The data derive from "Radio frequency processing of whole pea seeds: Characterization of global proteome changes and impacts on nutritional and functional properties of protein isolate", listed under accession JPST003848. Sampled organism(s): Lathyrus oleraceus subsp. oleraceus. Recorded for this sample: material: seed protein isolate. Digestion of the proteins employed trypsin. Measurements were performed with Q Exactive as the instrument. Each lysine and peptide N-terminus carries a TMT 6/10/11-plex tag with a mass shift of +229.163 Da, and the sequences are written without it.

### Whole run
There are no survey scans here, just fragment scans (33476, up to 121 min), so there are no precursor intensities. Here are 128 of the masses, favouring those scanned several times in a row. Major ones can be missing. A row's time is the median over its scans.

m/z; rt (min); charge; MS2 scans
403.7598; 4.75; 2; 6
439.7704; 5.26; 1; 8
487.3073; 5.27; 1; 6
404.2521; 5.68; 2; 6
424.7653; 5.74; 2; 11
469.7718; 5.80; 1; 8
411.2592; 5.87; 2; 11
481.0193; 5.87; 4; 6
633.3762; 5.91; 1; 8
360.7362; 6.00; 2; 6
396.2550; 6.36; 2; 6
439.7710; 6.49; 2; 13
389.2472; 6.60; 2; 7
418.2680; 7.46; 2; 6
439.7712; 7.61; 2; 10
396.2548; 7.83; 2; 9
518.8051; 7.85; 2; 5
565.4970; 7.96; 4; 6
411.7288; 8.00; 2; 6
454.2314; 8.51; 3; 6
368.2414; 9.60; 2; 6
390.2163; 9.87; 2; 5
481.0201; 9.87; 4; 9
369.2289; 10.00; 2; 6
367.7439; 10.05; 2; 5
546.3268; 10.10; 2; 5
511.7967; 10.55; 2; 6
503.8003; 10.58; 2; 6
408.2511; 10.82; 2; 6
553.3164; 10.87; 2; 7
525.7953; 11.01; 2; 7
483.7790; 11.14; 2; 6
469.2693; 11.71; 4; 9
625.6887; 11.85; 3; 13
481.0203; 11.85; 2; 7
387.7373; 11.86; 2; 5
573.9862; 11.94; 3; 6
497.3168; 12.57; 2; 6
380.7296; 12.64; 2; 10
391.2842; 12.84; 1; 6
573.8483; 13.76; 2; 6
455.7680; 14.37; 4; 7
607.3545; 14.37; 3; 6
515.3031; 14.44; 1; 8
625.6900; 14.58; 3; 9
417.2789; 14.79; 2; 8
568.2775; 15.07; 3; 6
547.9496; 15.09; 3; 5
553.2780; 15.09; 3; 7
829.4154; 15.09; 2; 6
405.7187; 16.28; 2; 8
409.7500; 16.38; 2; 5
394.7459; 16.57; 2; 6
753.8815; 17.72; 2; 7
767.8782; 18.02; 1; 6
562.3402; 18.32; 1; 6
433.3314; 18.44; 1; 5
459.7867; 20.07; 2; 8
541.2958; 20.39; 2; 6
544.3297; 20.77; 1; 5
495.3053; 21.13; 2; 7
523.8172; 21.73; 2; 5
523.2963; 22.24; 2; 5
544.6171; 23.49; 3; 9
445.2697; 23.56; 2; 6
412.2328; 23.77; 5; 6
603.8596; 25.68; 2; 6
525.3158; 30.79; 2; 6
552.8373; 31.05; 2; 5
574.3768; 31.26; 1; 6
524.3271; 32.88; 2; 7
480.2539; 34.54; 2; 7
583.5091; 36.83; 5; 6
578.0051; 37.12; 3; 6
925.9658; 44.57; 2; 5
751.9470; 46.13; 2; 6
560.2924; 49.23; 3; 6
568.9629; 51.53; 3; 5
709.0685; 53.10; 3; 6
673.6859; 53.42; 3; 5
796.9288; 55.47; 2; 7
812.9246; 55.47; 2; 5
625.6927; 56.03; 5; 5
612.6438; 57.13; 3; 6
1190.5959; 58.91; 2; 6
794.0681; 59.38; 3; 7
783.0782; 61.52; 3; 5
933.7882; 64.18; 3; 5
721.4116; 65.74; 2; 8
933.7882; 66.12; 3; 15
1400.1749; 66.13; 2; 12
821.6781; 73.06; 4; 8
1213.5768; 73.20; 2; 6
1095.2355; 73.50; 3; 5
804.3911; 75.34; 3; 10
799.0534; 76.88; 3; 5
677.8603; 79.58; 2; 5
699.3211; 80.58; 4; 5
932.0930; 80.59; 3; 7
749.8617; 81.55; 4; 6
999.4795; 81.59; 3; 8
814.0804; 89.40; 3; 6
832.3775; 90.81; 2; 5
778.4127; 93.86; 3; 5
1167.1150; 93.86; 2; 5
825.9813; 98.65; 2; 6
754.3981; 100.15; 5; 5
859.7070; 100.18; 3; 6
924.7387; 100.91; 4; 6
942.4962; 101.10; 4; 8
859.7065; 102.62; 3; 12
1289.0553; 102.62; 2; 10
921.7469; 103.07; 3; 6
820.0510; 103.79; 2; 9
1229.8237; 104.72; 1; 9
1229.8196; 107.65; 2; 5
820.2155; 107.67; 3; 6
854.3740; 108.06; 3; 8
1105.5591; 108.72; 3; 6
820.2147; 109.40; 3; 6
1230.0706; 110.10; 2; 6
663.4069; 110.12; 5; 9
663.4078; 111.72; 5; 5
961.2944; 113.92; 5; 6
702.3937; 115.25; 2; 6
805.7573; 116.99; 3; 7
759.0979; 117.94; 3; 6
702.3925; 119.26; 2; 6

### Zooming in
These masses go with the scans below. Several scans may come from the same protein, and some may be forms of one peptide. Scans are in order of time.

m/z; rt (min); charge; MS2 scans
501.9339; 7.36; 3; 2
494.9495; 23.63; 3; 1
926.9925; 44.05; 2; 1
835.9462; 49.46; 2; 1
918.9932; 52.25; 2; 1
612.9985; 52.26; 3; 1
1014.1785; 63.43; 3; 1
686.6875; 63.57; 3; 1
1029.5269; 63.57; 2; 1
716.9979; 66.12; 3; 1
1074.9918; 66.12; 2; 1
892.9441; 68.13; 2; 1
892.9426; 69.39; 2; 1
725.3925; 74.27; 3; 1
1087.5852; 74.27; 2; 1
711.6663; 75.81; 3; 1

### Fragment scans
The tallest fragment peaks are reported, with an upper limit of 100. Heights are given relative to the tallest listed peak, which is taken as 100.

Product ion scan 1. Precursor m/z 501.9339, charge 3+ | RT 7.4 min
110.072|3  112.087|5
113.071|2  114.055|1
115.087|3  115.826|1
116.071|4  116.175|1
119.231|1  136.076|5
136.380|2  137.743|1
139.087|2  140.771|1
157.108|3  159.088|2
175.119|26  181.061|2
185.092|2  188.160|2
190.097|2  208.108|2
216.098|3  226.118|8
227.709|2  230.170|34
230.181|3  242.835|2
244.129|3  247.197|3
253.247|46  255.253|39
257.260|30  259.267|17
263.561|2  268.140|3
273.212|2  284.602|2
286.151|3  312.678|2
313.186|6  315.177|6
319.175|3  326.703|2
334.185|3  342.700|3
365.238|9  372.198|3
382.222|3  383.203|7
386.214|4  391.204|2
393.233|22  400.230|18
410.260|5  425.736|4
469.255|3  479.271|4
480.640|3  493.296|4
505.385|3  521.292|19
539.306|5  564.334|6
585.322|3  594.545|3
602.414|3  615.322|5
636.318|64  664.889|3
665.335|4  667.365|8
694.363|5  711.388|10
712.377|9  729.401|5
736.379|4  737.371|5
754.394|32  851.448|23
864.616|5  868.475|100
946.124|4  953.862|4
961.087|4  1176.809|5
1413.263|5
Peak assignments:
y1	175.119
y3	400.230
y5^2	342.700
y6^2	386.214
y7	868.475
b1	393.233
b2	521.292
b3	636.318
b9^2	665.335
y1-18	157.108
y2-17	286.151
y3-18	382.222
y3-17	383.203
y4-17	539.306
y5-17	667.365
y5-17^2	334.185
y6-17	754.394
y7-17	851.448
y7-18^2	425.736
a1	365.238
a2	493.296
PS internal	185.092
SQ internal	216.098
PQ internal	226.118
SQR internal	372.198
PSQR internal	469.255
PSQRPQ internal	694.363
Imm-R-17	112.087
Imm-Y	136.076
intact tag	230.170
Peptide call: YQDPSQRPQR
ID confidence: 0.99
Source protein: Poly [ADP-ribose] polymerase (KIW84_074439, A0A9D4VTX5)

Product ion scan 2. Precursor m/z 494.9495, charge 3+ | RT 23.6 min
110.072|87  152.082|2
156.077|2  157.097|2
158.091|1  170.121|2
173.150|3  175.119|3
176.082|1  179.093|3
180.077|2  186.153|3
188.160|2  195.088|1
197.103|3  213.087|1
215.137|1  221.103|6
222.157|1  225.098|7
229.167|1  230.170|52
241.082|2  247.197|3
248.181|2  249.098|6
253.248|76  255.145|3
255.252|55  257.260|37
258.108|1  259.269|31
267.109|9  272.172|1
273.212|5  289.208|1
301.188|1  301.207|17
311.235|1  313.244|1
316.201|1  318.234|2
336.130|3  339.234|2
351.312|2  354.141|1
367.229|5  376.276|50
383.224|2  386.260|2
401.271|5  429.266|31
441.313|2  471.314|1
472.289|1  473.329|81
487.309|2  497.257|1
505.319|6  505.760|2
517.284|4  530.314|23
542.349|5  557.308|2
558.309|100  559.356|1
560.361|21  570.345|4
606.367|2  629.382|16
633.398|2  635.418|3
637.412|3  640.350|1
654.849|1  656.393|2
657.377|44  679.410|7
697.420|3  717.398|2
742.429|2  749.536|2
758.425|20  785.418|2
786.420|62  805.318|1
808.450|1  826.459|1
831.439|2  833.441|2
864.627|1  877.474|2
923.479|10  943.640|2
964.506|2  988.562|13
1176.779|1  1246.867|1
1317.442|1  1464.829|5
Peak assignments:
y1	376.276
y2	473.329
y3	560.361
y4	697.420
y5	826.459
b1	301.207
b2	429.266
b3	558.309
b4	657.377
b5	786.420
b6	923.479
b7^2	505.760
y3-18	542.349
y3-17^2	272.172
y4-18	679.410
y5-18	808.450
b4-17	640.350
a1	273.212
a2	401.271
a3	530.314
a4	629.382
a5	758.425
HS-28 internal	197.103
HS internal	225.098
EH-18 internal	249.098
QE internal	258.108
EH internal	267.109
EHS-18 internal	336.130
EHS internal	354.141
Imm-H	110.072
intact tag	230.170
Peptide call: AQEVEHSPK
ID confidence: 0.99
Source protein: Poly [ADP-ribose] polymerase (KIW84_074439, A0A9D4VTX5)

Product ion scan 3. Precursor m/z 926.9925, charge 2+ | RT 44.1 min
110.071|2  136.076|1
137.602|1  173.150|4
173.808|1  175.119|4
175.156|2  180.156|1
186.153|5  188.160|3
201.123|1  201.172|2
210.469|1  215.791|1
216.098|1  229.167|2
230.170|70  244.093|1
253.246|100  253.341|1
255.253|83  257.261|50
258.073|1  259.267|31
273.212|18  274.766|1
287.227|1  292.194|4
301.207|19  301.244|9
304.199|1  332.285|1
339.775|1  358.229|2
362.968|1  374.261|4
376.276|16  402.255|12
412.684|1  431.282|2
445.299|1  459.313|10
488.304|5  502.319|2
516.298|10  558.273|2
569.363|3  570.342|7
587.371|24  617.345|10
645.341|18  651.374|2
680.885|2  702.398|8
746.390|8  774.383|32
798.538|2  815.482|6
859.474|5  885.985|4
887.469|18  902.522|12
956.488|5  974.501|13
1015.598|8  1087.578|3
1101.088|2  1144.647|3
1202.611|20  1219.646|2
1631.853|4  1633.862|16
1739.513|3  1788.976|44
Peak assignments:
y1	376.276
y3	651.374
b1	301.207
b2	402.255
b3	516.298
b4	645.341
b5	774.383
b6	887.469
b7	974.501
b8	1087.578
b9	1202.611
y2-64	459.313
y3-64	587.371
y4-64	702.398
y5-64	815.482
y6-64	902.522
y7-64	1015.598
y8-64	1144.647
b7-18	956.488
a1	273.212
a2	374.261
a3	488.304
a4	617.345
a5	746.390
a6	859.474
intact tag	230.170
Peptide call: ATNEELSLDQM(ox)K
ID confidence: 0.99
Source protein: Poly [ADP-ribose] polymerase (KIW84_074439, A0A9D4VTX5)

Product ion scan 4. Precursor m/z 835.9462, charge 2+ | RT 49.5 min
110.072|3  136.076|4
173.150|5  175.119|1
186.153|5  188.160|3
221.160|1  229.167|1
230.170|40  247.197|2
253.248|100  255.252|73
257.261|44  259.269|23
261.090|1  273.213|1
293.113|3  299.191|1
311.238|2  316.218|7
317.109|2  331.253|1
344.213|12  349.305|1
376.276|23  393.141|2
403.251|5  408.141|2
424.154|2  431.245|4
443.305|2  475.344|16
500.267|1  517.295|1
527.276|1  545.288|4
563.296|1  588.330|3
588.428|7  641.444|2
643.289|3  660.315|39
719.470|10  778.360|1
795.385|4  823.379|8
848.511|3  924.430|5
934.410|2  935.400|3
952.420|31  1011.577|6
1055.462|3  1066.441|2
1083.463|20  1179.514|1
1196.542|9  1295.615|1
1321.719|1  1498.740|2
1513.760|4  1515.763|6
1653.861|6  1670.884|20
Peak assignments:
y1	376.276
y2	475.344
y3	588.428
y4	719.470
y5	848.511
y6	1011.577
b1	344.213
b2	431.245
b3	545.288
b4	660.315
b5	823.379
b6	952.420
b7	1083.463
b8	1196.542
b9	1295.615
b3-18	527.276
b4-17	643.289
b6-18	934.410
b6-17	935.400
b7-17	1066.441
b8-17	1179.514
a1	316.218
a2	403.251
a3	517.295
a5	795.385
a6	924.430
a7	1055.462
precursor	1670.884
SND internal	317.109
NDY internal	393.141
DYE internal	408.141
YEM internal	424.154
Imm-Y	136.076
intact tag	230.170
Peptide call: NSNDYEMIVK
ID confidence: 0.99
Source protein: Poly [ADP-ribose] polymerase (KIW84_074439, A0A9D4VTX5)

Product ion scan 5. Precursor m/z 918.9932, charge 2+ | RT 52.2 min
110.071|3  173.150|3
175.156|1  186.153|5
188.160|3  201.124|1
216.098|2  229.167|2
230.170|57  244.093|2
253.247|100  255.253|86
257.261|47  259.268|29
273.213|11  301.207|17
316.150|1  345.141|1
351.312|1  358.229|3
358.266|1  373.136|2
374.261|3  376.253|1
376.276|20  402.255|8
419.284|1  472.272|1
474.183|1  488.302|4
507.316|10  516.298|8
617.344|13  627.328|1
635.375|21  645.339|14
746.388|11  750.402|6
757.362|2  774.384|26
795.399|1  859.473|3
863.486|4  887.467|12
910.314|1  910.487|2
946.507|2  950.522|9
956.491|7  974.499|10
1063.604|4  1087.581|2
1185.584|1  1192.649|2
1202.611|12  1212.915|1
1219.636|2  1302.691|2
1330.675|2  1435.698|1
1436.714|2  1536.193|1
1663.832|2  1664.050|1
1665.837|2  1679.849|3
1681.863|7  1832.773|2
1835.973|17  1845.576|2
Compared with scan 3, the neutral mass is about 16.00 Da lighter. Shared peaks include scan 3's b3, b4, b5, b6, b7, b8, b9 and y1. Shifted by that mass: scan 3's y3 to 635.375.
Peak assignments:
y1	376.276
y2	507.316
y3	635.375
y4	750.402
y5	863.486
y6	950.522
y7	1063.604
y8	1192.649
b1	301.207
b2	402.255
b3	516.298
b4	645.339
b5	774.384
b6	887.467
b7	974.499
b8	1087.581
b9	1202.611
b10	1330.675
y1-18	358.266
b4-18	627.328
b5-17	757.362
b7-18	956.491
b9-17	1185.584
a1	273.213
a2	374.261
a3	488.302
a4	617.344
a5	746.388
a6	859.473
a7	946.507
precursor-17^2	910.487
SLD internal	316.150
TNE internal	345.141
NEE internal	373.136
TNEE internal	474.183
intact tag	230.170
Peptide call: ATNEELSLDQMK
ID confidence: 0.99
Source protein: Poly [ADP-ribose] polymerase (KIW84_074439, A0A9D4VTX5)

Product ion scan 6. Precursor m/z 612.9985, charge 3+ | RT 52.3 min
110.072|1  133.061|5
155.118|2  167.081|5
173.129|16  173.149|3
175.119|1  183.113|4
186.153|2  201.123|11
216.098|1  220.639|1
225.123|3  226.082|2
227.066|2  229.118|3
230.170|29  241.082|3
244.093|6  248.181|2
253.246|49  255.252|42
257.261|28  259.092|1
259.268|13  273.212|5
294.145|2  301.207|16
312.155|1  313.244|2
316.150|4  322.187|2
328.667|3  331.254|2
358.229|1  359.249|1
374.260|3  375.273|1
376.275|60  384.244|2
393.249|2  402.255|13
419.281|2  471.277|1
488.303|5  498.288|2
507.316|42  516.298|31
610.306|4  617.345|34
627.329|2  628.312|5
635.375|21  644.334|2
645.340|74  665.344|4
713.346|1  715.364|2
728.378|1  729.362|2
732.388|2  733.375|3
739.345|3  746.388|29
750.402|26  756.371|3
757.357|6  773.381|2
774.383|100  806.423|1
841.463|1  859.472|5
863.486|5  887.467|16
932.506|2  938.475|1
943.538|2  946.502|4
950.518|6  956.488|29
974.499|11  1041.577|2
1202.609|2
Same neutral mass as scan 5, at another charge and at about the same time. Shared peaks include scan 5's b7, b9, y1, y2, y3, y4, y5 and y6.
Peak assignments:
y1	376.275
y2	507.316
y3	635.375
y4	750.402
y5	863.486
y6	950.518
b1	301.207
b2	402.255
b3	516.298
b4	645.340
b5	774.383
b6	887.467
b7	974.499
b9	1202.609
y1-17	359.249
y4-18	732.388
y4-17	733.375
y6-18	932.506
b2-18	384.244
b3-18	498.288
b4-18	627.329
b4-17	628.312
b5-18	756.371
b5-17	757.357
b7-18	956.488
a1	273.212
a2	374.260
a3	488.303
a4	617.345
a5	746.388
a6	859.472
a7	946.502
LS-28 internal	173.129
LS-18 internal	183.113
LS internal	201.123
TN internal	216.098
NE-18 internal	226.082
LD internal	229.118
EE-18 internal	241.082
NE internal	244.093
EE internal	259.092
SLD internal	316.150
intact tag	230.170
Peptide call: ATNEELSLDQMK
ID confidence: 0.99
Source protein: Poly [ADP-ribose] polymerase (KIW84_074439, A0A9D4VTX5)

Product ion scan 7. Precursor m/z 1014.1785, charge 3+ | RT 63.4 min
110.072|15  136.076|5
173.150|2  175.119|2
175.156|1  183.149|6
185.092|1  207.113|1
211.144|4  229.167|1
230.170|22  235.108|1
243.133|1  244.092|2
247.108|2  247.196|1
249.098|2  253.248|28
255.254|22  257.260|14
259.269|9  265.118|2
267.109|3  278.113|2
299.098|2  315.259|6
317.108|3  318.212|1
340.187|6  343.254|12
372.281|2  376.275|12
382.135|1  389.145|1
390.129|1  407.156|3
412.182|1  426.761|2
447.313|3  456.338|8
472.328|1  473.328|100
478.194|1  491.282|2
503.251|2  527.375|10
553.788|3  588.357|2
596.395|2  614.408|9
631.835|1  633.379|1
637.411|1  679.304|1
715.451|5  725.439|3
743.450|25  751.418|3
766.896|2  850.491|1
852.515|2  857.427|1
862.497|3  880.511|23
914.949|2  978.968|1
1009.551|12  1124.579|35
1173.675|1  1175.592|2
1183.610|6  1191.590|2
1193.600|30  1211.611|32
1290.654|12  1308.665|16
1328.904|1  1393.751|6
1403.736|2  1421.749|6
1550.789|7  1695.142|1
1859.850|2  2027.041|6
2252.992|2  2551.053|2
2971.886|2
Peak assignments:
y1	376.275
y2	473.328
y3	588.357
y4	751.418
y5	850.491
b1	343.254
b2	456.338
b3	527.375
b4	614.408
b5	743.450
b6	880.511
b7	1009.551
b8	1124.579
b9	1211.611
b10	1308.665
b11	1421.749
b12	1550.789
b13^2	857.427
b15^2	978.968
b4-18	596.395
b5-18	725.439
b6-18	862.497
b8-18^2	553.788
b9-18	1193.600
b10-18	1290.654
b11-18	1403.736
b12-18^2	766.896
a1	315.259
a5	715.451
a6	852.515
a9	1183.610
a11	1393.751
PL-28 internal	183.149
SP internal	185.092
YA-28 internal	207.113
PL internal	211.144
YA internal	235.108
LE internal	243.133
NE internal	244.092
EH-18 internal	249.098
EH internal	267.109
YN internal	278.113
PLE internal	340.187
HED internal	382.135
EYN-18 internal	389.145
EYN internal	407.156
NEYA internal	478.194
PLEY internal	503.251
Imm-H	110.072
Imm-Y	136.076
intact tag	230.170
Peptide call: IIASEHEDSPLEYNEYAVYDPK
ID confidence: 0.99
Source protein: Poly [ADP-ribose] polymerase (KIW84_074439, A0A9D4VTX5)

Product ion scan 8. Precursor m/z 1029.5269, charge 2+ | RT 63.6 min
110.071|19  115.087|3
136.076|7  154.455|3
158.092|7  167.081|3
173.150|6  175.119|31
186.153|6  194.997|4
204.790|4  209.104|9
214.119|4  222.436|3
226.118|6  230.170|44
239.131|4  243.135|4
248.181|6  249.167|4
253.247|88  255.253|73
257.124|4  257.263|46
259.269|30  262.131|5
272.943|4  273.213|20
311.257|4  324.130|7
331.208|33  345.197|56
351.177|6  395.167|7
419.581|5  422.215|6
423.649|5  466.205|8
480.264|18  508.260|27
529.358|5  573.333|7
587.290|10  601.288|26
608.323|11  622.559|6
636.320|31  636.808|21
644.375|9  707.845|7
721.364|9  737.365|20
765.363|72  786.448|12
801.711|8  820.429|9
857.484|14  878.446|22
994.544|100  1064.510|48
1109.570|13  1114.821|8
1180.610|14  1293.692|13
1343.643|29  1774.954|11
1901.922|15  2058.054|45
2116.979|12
Peak assignments:
y1	175.119
y3	331.208
y5	573.333
y6	644.375
y8	786.448
y9	857.484
y10	994.544
y11	1109.570
y12	1180.610
y13	1293.692
b1	345.197
b2	508.260
b3	636.320
b4	765.363
b5	878.446
b7	1064.510
b8^2	601.288
b9^2	636.808
b10	1343.643
b11^2	707.845
y1-17	158.092
a2	480.264
a3	608.323
a4	737.365
precursor	2058.054
HA internal	209.104
AAA internal	214.119
EI internal	243.135
ADH internal	324.130
HAAA internal	351.177
ADHA internal	395.167
Imm-H	110.071
Imm-Y	136.076
intact tag	230.170
Peptide call: DYQEIADHAAAALEGVR
ID confidence: 0.99
Source protein: Poly [ADP-ribose] polymerase (KIW84_074439, A0A9D4VTX5)

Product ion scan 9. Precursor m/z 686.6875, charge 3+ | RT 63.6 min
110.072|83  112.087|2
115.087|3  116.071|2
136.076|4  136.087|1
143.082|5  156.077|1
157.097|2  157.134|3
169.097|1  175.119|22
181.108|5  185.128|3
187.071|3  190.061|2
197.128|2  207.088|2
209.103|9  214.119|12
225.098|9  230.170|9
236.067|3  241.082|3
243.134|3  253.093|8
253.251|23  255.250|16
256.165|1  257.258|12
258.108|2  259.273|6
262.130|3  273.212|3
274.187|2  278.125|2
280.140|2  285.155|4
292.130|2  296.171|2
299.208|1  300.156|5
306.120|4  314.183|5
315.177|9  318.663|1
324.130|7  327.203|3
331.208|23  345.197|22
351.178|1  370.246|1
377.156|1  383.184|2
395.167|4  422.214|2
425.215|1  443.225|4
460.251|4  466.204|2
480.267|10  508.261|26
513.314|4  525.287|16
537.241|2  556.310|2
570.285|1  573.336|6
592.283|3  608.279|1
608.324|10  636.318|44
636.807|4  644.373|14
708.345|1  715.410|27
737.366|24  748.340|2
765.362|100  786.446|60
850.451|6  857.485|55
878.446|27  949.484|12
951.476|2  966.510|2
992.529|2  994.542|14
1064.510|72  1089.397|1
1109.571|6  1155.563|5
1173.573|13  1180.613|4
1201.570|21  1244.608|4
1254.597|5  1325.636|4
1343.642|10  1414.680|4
The same neutral mass as scan 8, in a different charge state and at about the same time. Shared peaks include that scan's y3, y5, y6, y8, y9, y10, y11 and y12.
Peak assignments:
y1	175.119
y2	274.187
y3	331.208
y4	460.251
y5	573.336
y6	644.373
y7	715.410
y8	786.446
y9	857.485
y10	994.542
y11	1109.571
y12	1180.613
b1	345.197
b2	508.261
b3	636.318
b4	765.362
b5	878.446
b6	949.484
b7	1064.510
b8	1201.570
b9^2	636.807
b10	1343.642
b11	1414.680
y3-17	314.183
y4-17	443.225
y5-17	556.310
b4-17	748.340
b8-18^2	592.283
b9-18	1254.597
b10-18	1325.636
a2	480.267
a3	608.324
a4	737.366
a5	850.451
a8	1173.573
AA-28 internal	115.087
AA internal	143.082
GV internal	157.097
IA-28 internal	157.134
HA-28 internal	181.108
IA internal	185.128
AD internal	187.071
HA internal	209.103
AAA internal	214.119
DH-28 internal	225.098
EI internal	243.134
DH internal	253.093
AAL internal	256.165
QE internal	258.108
HAA internal	280.140
AAAA internal	285.155
YQ internal	292.130
IAD internal	300.156
ADH internal	324.130
AAAL internal	327.203
HAAA internal	351.178
ADHA internal	395.167
Imm-H	110.072
Imm-R-17	112.087
Imm-Y	136.076
intact tag	230.170
Peptide call: DYQEIADHAAAALEGVR
ID confidence: 0.99
Source protein: Poly [ADP-ribose] polymerase (KIW84_074439, A0A9D4VTX5)

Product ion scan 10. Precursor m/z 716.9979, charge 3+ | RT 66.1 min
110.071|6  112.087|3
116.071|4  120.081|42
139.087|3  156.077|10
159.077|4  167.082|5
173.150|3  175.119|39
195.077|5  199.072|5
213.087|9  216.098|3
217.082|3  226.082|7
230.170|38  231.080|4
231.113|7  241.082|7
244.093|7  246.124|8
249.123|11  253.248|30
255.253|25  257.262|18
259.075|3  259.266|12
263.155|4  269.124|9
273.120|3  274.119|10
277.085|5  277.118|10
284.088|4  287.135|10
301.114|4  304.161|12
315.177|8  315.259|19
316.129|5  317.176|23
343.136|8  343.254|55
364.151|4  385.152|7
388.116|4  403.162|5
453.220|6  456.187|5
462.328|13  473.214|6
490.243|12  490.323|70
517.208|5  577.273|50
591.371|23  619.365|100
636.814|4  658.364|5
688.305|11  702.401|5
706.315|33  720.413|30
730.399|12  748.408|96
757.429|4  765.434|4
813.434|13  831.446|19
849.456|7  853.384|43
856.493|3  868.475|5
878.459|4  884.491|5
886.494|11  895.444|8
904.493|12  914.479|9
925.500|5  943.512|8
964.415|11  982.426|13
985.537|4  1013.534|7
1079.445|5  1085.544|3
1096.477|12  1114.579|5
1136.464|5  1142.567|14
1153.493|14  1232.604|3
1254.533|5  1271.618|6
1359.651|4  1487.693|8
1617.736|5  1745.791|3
Peak assignments:
y1	175.119
y2	304.161
y3	490.243
y4	577.273
y5	706.315
y6	853.384
y7	982.426
y8	1096.477
y9	1153.493
y10	1254.533
b1	343.254
b2	490.323
b3	619.365
b4	748.408
b5	895.444
y2-17	287.135
y3-17	473.214
y5-18	688.305
y7-18	964.415
y8-17	1079.445
y9-17	1136.464
b4-18	730.399
b5-64	831.446
b9-64	1232.604
a1	315.259
a2	462.328
a3	591.371
a4	720.413
TG internal	159.077
ES-18 internal	199.072
NE-28 internal	216.098
ES internal	217.082
NE-18 internal	226.082
NE internal	244.093
SW-28 internal	246.124
FE-28 internal	249.123
EM(ox)-18 internal	259.075
TGN internal	273.120
SW internal	274.119
EM(ox) internal	277.085
FE internal	277.118
GNE internal	301.114
WE internal	316.129
FES internal	364.151
ESW-18 internal	385.152
ESW internal	403.162
Imm-R-17	112.087
Imm-F	120.081
intact tag	230.170
Peptide call: LFEEM(ox)TGNEFESWER
ID confidence: 0.99
Source protein: Poly [ADP-ribose] polymerase (KIW84_074439, A0A9D4VTX5)

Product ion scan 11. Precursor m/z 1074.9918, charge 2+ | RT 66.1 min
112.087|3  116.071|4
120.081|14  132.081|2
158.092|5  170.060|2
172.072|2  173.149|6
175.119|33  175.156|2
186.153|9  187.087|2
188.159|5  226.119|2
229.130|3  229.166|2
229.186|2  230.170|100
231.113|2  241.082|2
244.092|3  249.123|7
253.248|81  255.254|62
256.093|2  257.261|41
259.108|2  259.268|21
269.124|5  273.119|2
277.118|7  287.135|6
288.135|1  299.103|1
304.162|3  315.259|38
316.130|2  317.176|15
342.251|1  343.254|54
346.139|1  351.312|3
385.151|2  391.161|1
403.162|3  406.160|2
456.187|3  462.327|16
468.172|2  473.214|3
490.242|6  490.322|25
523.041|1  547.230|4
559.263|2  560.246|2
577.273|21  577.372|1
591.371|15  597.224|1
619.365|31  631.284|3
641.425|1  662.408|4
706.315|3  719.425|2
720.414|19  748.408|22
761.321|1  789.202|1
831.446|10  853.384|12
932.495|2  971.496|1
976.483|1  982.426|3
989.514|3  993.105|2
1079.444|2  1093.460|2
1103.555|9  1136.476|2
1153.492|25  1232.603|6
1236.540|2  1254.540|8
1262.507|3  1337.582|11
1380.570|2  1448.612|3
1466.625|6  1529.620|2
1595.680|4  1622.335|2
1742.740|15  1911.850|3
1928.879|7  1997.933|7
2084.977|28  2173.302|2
Same neutral mass as scan 10, at another charge and at about the same time. Shared peaks include scan 10's y2, y3, y4, y5, y6, y7, y9 and y10.
Peak assignments:
y1	175.119
y2	304.162
y3	490.242
y4	577.273
y5	706.315
y6	853.384
y7	982.426
y9	1153.492
y10	1254.540
b1	343.254
b2	490.322
b3	619.365
b4	748.408
y1-17	158.092
y2-17	287.135
y3-17	473.214
y4-18	559.263
y4-17	560.246
y8-17	1079.444
y11-64	1337.582
y12-64	1466.625
y14-64	1742.740
b5-64	831.446
b6-64	932.495
b7-64	989.514
b8-64	1103.555
b9-64	1232.603
a1	315.259
a2	462.327
a3	591.371
a4	720.414
TGN internal	273.119
ESW-18 internal	385.151
NEF internal	391.161
ESW internal	403.162
FEE internal	406.160
Imm-R-17	112.087
Imm-F	120.081
intact tag	230.170
Peptide call: LFEEM(ox)TGNEFESWER
ID confidence: 0.99
Source protein: Poly [ADP-ribose] polymerase (KIW84_074439, A0A9D4VTX5)

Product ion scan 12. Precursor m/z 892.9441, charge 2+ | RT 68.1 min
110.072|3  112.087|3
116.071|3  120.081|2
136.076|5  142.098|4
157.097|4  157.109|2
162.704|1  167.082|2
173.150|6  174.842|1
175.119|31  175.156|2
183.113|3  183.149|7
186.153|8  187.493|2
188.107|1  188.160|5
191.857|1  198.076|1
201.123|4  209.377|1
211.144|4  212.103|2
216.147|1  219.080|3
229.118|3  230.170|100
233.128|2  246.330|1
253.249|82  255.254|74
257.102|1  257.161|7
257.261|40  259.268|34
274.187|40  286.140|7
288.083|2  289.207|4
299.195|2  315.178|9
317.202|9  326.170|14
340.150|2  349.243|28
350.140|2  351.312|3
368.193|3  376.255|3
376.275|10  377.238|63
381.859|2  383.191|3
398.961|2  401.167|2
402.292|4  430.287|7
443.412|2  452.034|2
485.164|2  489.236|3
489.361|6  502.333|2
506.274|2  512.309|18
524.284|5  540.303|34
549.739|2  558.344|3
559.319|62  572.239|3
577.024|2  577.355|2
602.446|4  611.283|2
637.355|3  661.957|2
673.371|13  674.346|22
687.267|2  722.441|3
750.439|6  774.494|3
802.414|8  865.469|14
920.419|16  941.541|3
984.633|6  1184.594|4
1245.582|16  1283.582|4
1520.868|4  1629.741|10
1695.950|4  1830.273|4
Peak assignments:
y1	175.119
y2	274.187
y5	559.319
y6	674.346
y8	920.419
y11	1245.582
b1	377.238
b2	540.303
b3	637.355
b4	750.439
b5	865.469
b9	1283.582
y1-18	157.109
y2-17	257.161
a1	349.243
a2	512.309
a4	722.441
GVE internal	286.140
DN(deam)G internal	288.083
PID internal	326.170
N(deam)GVE internal	401.167
YPID internal	489.236
PIDMD internal	572.239
PIDMDN(deam) internal	687.267
Imm-R-17	112.087
Imm-F	120.081
Imm-Y	136.076
intact tag	230.170
Peptide call: FYPIDMDN(deam)GVEVR
ID confidence: 0.99
Source protein: Poly [ADP-ribose] polymerase (KIW84_074439, A0A9D4VTX5)

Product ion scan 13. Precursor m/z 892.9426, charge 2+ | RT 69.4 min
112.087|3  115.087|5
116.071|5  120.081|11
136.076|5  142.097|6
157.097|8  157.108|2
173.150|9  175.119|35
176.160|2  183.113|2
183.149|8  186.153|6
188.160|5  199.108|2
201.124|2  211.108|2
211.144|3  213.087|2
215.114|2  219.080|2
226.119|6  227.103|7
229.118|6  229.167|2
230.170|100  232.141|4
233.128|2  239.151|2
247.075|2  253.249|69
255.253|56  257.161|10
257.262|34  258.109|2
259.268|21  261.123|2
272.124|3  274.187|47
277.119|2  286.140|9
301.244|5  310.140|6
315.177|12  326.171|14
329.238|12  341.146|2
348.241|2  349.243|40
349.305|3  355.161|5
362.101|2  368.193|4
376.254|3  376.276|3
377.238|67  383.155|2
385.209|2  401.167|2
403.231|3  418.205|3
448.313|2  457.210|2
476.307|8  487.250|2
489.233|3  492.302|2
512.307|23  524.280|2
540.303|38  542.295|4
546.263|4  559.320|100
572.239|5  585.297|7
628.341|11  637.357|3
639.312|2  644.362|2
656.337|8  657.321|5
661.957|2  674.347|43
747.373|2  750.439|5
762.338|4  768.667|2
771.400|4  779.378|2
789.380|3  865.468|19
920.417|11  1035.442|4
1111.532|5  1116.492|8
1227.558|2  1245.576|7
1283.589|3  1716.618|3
Same precursor as scan 12. The peaks in common include scan 12's b5, b9, y1, y2, y5, y6, y8 and y11.
Peak assignments:
y1	175.119
y2	274.187
y3	403.231
y5	559.320
y6	674.347
y7	789.380
y8	920.417
y9	1035.442
y11	1245.576
b1	377.238
b2	540.303
b3	637.357
b4	750.439
b5	865.468
b7	1111.532
b9	1283.589
y1-18	157.108
y2-17	257.161
y5-17	542.295
y6-18	656.337
y6-17	657.321
y11-18	1227.558
a1	349.243
a2	512.307
GV internal	157.097
PI-28 internal	183.149
ID-28 internal	201.124
PI internal	211.144
DM-28 internal	219.080
ID internal	229.118
YP-28 internal	233.128
DM internal	247.075
YP internal	261.123
N(deam)GV internal	272.124
GVE internal	286.140
PID internal	326.171
DMD internal	362.101
GVEV internal	385.209
N(deam)GVE internal	401.167
PIDM internal	457.210
YPID internal	489.233
PIDMD internal	572.239
Imm-R-17	112.087
Imm-F	120.081
Imm-Y	136.076
intact tag	230.170
Peptide call: FYPIDMDN(deam)GVEVR
ID confidence: 0.99
Source protein: Poly [ADP-ribose] polymerase (KIW84_074439, A0A9D4VTX5)

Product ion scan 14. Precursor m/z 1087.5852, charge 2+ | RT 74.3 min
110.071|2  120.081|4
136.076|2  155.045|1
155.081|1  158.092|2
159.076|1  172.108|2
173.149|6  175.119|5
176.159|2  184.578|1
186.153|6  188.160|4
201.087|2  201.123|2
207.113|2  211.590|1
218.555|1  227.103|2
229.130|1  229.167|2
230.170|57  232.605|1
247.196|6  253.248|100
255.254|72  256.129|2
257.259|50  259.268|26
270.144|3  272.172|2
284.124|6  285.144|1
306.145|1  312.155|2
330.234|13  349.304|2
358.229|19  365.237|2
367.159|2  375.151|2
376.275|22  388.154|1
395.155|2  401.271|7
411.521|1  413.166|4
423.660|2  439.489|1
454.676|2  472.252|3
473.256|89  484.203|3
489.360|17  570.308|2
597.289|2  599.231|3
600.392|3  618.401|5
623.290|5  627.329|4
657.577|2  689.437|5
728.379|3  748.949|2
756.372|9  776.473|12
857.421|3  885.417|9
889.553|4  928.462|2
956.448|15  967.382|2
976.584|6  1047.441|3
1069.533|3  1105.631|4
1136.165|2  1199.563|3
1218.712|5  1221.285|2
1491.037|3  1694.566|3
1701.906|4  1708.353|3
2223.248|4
Peak assignments:
y1	376.275
y2	489.360
y3	618.401
y4	689.437
y5	776.473
y6	889.553
y7	976.584
y8	1105.631
y9	1218.712
y14	1701.906
b1	358.229
b2	473.256
b3	570.308
b4	627.329
b5	756.372
b6	885.417
b7	956.448
b8	1069.533
y3-18	600.392
a1	330.234
a5	728.379
a6	857.421
a7	928.462
PGE internal	284.124
PGEE internal	413.166
PGEEA internal	484.203
PGEEAI internal	597.289
intact tag	230.170
Peptide call: QDPGEEAIESLSAELK
ID confidence: 0.99
Source protein: Poly [ADP-ribose] polymerase (KIW84_074439, A0A9D4VTX5)

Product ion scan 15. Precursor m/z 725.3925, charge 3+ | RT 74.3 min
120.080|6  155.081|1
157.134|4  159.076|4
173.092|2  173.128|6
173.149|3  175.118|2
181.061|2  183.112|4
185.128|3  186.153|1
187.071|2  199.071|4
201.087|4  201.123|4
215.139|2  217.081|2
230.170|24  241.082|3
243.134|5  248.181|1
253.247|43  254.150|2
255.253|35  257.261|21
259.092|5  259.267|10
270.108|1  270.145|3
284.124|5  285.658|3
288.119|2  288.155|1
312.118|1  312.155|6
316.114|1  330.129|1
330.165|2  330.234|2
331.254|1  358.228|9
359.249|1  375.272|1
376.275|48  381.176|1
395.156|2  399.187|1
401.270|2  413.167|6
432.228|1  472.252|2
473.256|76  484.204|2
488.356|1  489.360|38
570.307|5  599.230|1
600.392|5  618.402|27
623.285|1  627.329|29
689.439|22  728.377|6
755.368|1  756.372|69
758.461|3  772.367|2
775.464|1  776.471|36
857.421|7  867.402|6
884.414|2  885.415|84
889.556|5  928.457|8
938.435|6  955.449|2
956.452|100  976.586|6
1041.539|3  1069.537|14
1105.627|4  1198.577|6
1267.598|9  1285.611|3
Same neutral mass as scan 14, in a different charge state and at about the same time. Recurring here: that scan's y1, y2, y3, y4, y5, y6, y7 and y8.
Peak assignments:
y1	376.275
y2	489.360
y3	618.402
y4	689.439
y5	776.471
y6	889.556
y7	976.586
y8	1105.627
b1	358.228
b2	473.256
b3	570.307
b4	627.329
b5	756.372
b6	885.415
b7	956.452
b8	1069.537
b9	1198.577
b10	1285.611
y1-17	359.249
y3-18	600.392
y5-18	758.461
b6-18	867.402
b7-18	938.435
b10-18	1267.598
a1	330.234
a5	728.377
a6	857.421
a7	928.457
a8	1041.539
PG internal	155.081
AI-28 internal	157.134
SA internal	159.076
EA-28 internal	173.092
SL-28 internal	173.128
SL-18 internal	183.112
AI internal	185.128
GE internal	187.071
ES-18 internal	199.071
EA internal	201.087
SL internal	201.123
IE-28 internal	215.139
ES internal	217.081
EE-18 internal	241.082
IE internal	243.134
EE internal	259.092
DPG internal	270.108
SLS-18 internal	270.145
PGE internal	284.124
SAE internal	288.119
SLS internal	288.155
EEA-18 internal	312.118
IES-18 internal	312.155
GEE internal	316.114
EEA internal	330.129
IES internal	330.165
PGEE internal	413.167
PGEEA internal	484.204
intact tag	230.170
Peptide call: QDPGEEAIESLSAELK
ID confidence: 0.99
Source protein: Poly [ADP-ribose] polymerase (KIW84_074439, A0A9D4VTX5)

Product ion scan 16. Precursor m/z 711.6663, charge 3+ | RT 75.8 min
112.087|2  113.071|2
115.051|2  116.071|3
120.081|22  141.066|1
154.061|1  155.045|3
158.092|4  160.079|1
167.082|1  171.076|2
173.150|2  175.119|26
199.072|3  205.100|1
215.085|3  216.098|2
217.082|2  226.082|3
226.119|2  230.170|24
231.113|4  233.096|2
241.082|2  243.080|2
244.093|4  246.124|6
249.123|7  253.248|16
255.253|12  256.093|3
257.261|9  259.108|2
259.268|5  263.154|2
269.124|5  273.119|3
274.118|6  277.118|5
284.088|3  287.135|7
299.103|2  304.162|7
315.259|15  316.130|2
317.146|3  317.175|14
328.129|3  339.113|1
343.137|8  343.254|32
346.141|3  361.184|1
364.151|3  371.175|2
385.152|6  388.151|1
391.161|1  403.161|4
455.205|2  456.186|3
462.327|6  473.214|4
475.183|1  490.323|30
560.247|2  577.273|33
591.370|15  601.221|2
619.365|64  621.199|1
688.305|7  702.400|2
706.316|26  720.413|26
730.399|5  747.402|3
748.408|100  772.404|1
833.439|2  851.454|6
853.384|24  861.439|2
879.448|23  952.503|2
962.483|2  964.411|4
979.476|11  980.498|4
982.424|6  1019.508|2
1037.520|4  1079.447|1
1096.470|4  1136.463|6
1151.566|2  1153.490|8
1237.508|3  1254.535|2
Against scan 11, this peptide measures about 15.99 Da lighter. The peaks in common include that scan's y1, y2, y4, y5, y6, y7, y9 and y10.
Peak assignments:
y1	175.119
y2	304.162
y4	577.273
y5	706.316
y6	853.384
y7	982.424
y8	1096.470
y9	1153.490
y10	1254.535
b1	343.254
b2	490.323
b3	619.365
b4	748.408
b5	879.448
b6	980.498
b7	1037.520
b8	1151.566
y1-17	158.092
y2-17	287.135
y3-17	473.214
y4-17	560.247
y5-18	688.305
y7-18	964.411
y8-17	1079.447
y9-17	1136.463
y10-17	1237.508
b4-18	730.399
b5-18	861.439
b6-18	962.483
b7-18	1019.508
a1	315.259
a2	462.327
a3	591.370
a4	720.413
a5	851.454
a6	952.503
ES-18 internal	199.072
MT-28 internal	205.100
MT-18 internal	215.085
NE-28 internal	216.098
ES internal	217.082
NE-18 internal	226.082
MT internal	233.096
NE internal	244.093
SW-28 internal	246.124
FE-28 internal	249.123
FE-18 internal	259.108
TGN internal	273.119
SW internal	274.118
FE internal	277.118
WE internal	316.130
FES-18 internal	346.141
FES internal	364.151
ESW-18 internal	385.152
NEF internal	391.161
ESW internal	403.161
Imm-R-17	112.087
Imm-F	120.081
intact tag	230.170
Peptide call: LFEEMTGNEFESWER
ID confidence: 0.99
Source protein: Poly [ADP-ribose] polymerase (KIW84_074439, A0A9D4VTX5)

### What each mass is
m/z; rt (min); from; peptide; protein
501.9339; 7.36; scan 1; YQDPSQRPQR; Poly [ADP-ribose] polymerase (A0A9D4VTX5)
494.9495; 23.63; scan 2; AQEVEHSPK; Poly [ADP-ribose] polymerase (A0A9D4VTX5)
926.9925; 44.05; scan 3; ATNEELSLDQM(ox)K; Poly [ADP-ribose] polymerase (A0A9D4VTX5)
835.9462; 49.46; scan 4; NSNDYEMIVK; Poly [ADP-ribose] polymerase (A0A9D4VTX5)
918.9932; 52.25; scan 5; ATNEELSLDQMK; Poly [ADP-ribose] polymerase (A0A9D4VTX5)
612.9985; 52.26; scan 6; ATNEELSLDQMK; Poly [ADP-ribose] polymerase (A0A9D4VTX5)
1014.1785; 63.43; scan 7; IIASEHEDSPLEYNEYAVYDPK; Poly [ADP-ribose] polymerase (A0A9D4VTX5)
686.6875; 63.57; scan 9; DYQEIADHAAAALEGVR; Poly [ADP-ribose] polymerase (A0A9D4VTX5)
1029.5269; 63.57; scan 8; DYQEIADHAAAALEGVR; Poly [ADP-ribose] polymerase (A0A9D4VTX5)
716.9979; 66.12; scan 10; LFEEM(ox)TGNEFESWER; Poly [ADP-ribose] polymerase (A0A9D4VTX5)
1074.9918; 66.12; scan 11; LFEEM(ox)TGNEFESWER; Poly [ADP-ribose] polymerase (A0A9D4VTX5)
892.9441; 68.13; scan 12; FYPIDMDN(deam)GVEVR; Poly [ADP-ribose] polymerase (A0A9D4VTX5)
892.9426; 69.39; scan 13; FYPIDMDN(deam)GVEVR; Poly [ADP-ribose] polymerase (A0A9D4VTX5)
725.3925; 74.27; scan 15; QDPGEEAIESLSAELK; Poly [ADP-ribose] polymerase (A0A9D4VTX5)
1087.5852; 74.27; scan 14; QDPGEEAIESLSAELK; Poly [ADP-ribose] polymerase (A0A9D4VTX5)
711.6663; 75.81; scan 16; LFEEMTGNEFESWER; Poly [ADP-ribose] polymerase (A0A9D4VTX5)

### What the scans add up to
- Scans 1, 2, 3, 4, 5, 6, 7, 8, 9, 10, 11, 12, 13, 14, 15 and 16: 9 peptides of Poly [ADP-ribose] polymerase (KIW84_074439, A0A9D4VTX5). These scans cover residues 31-39, 68-79, 170-179, 291-306, 398-412, 423-435, 543-559, 597-606 and 769-790 of its 813 residues.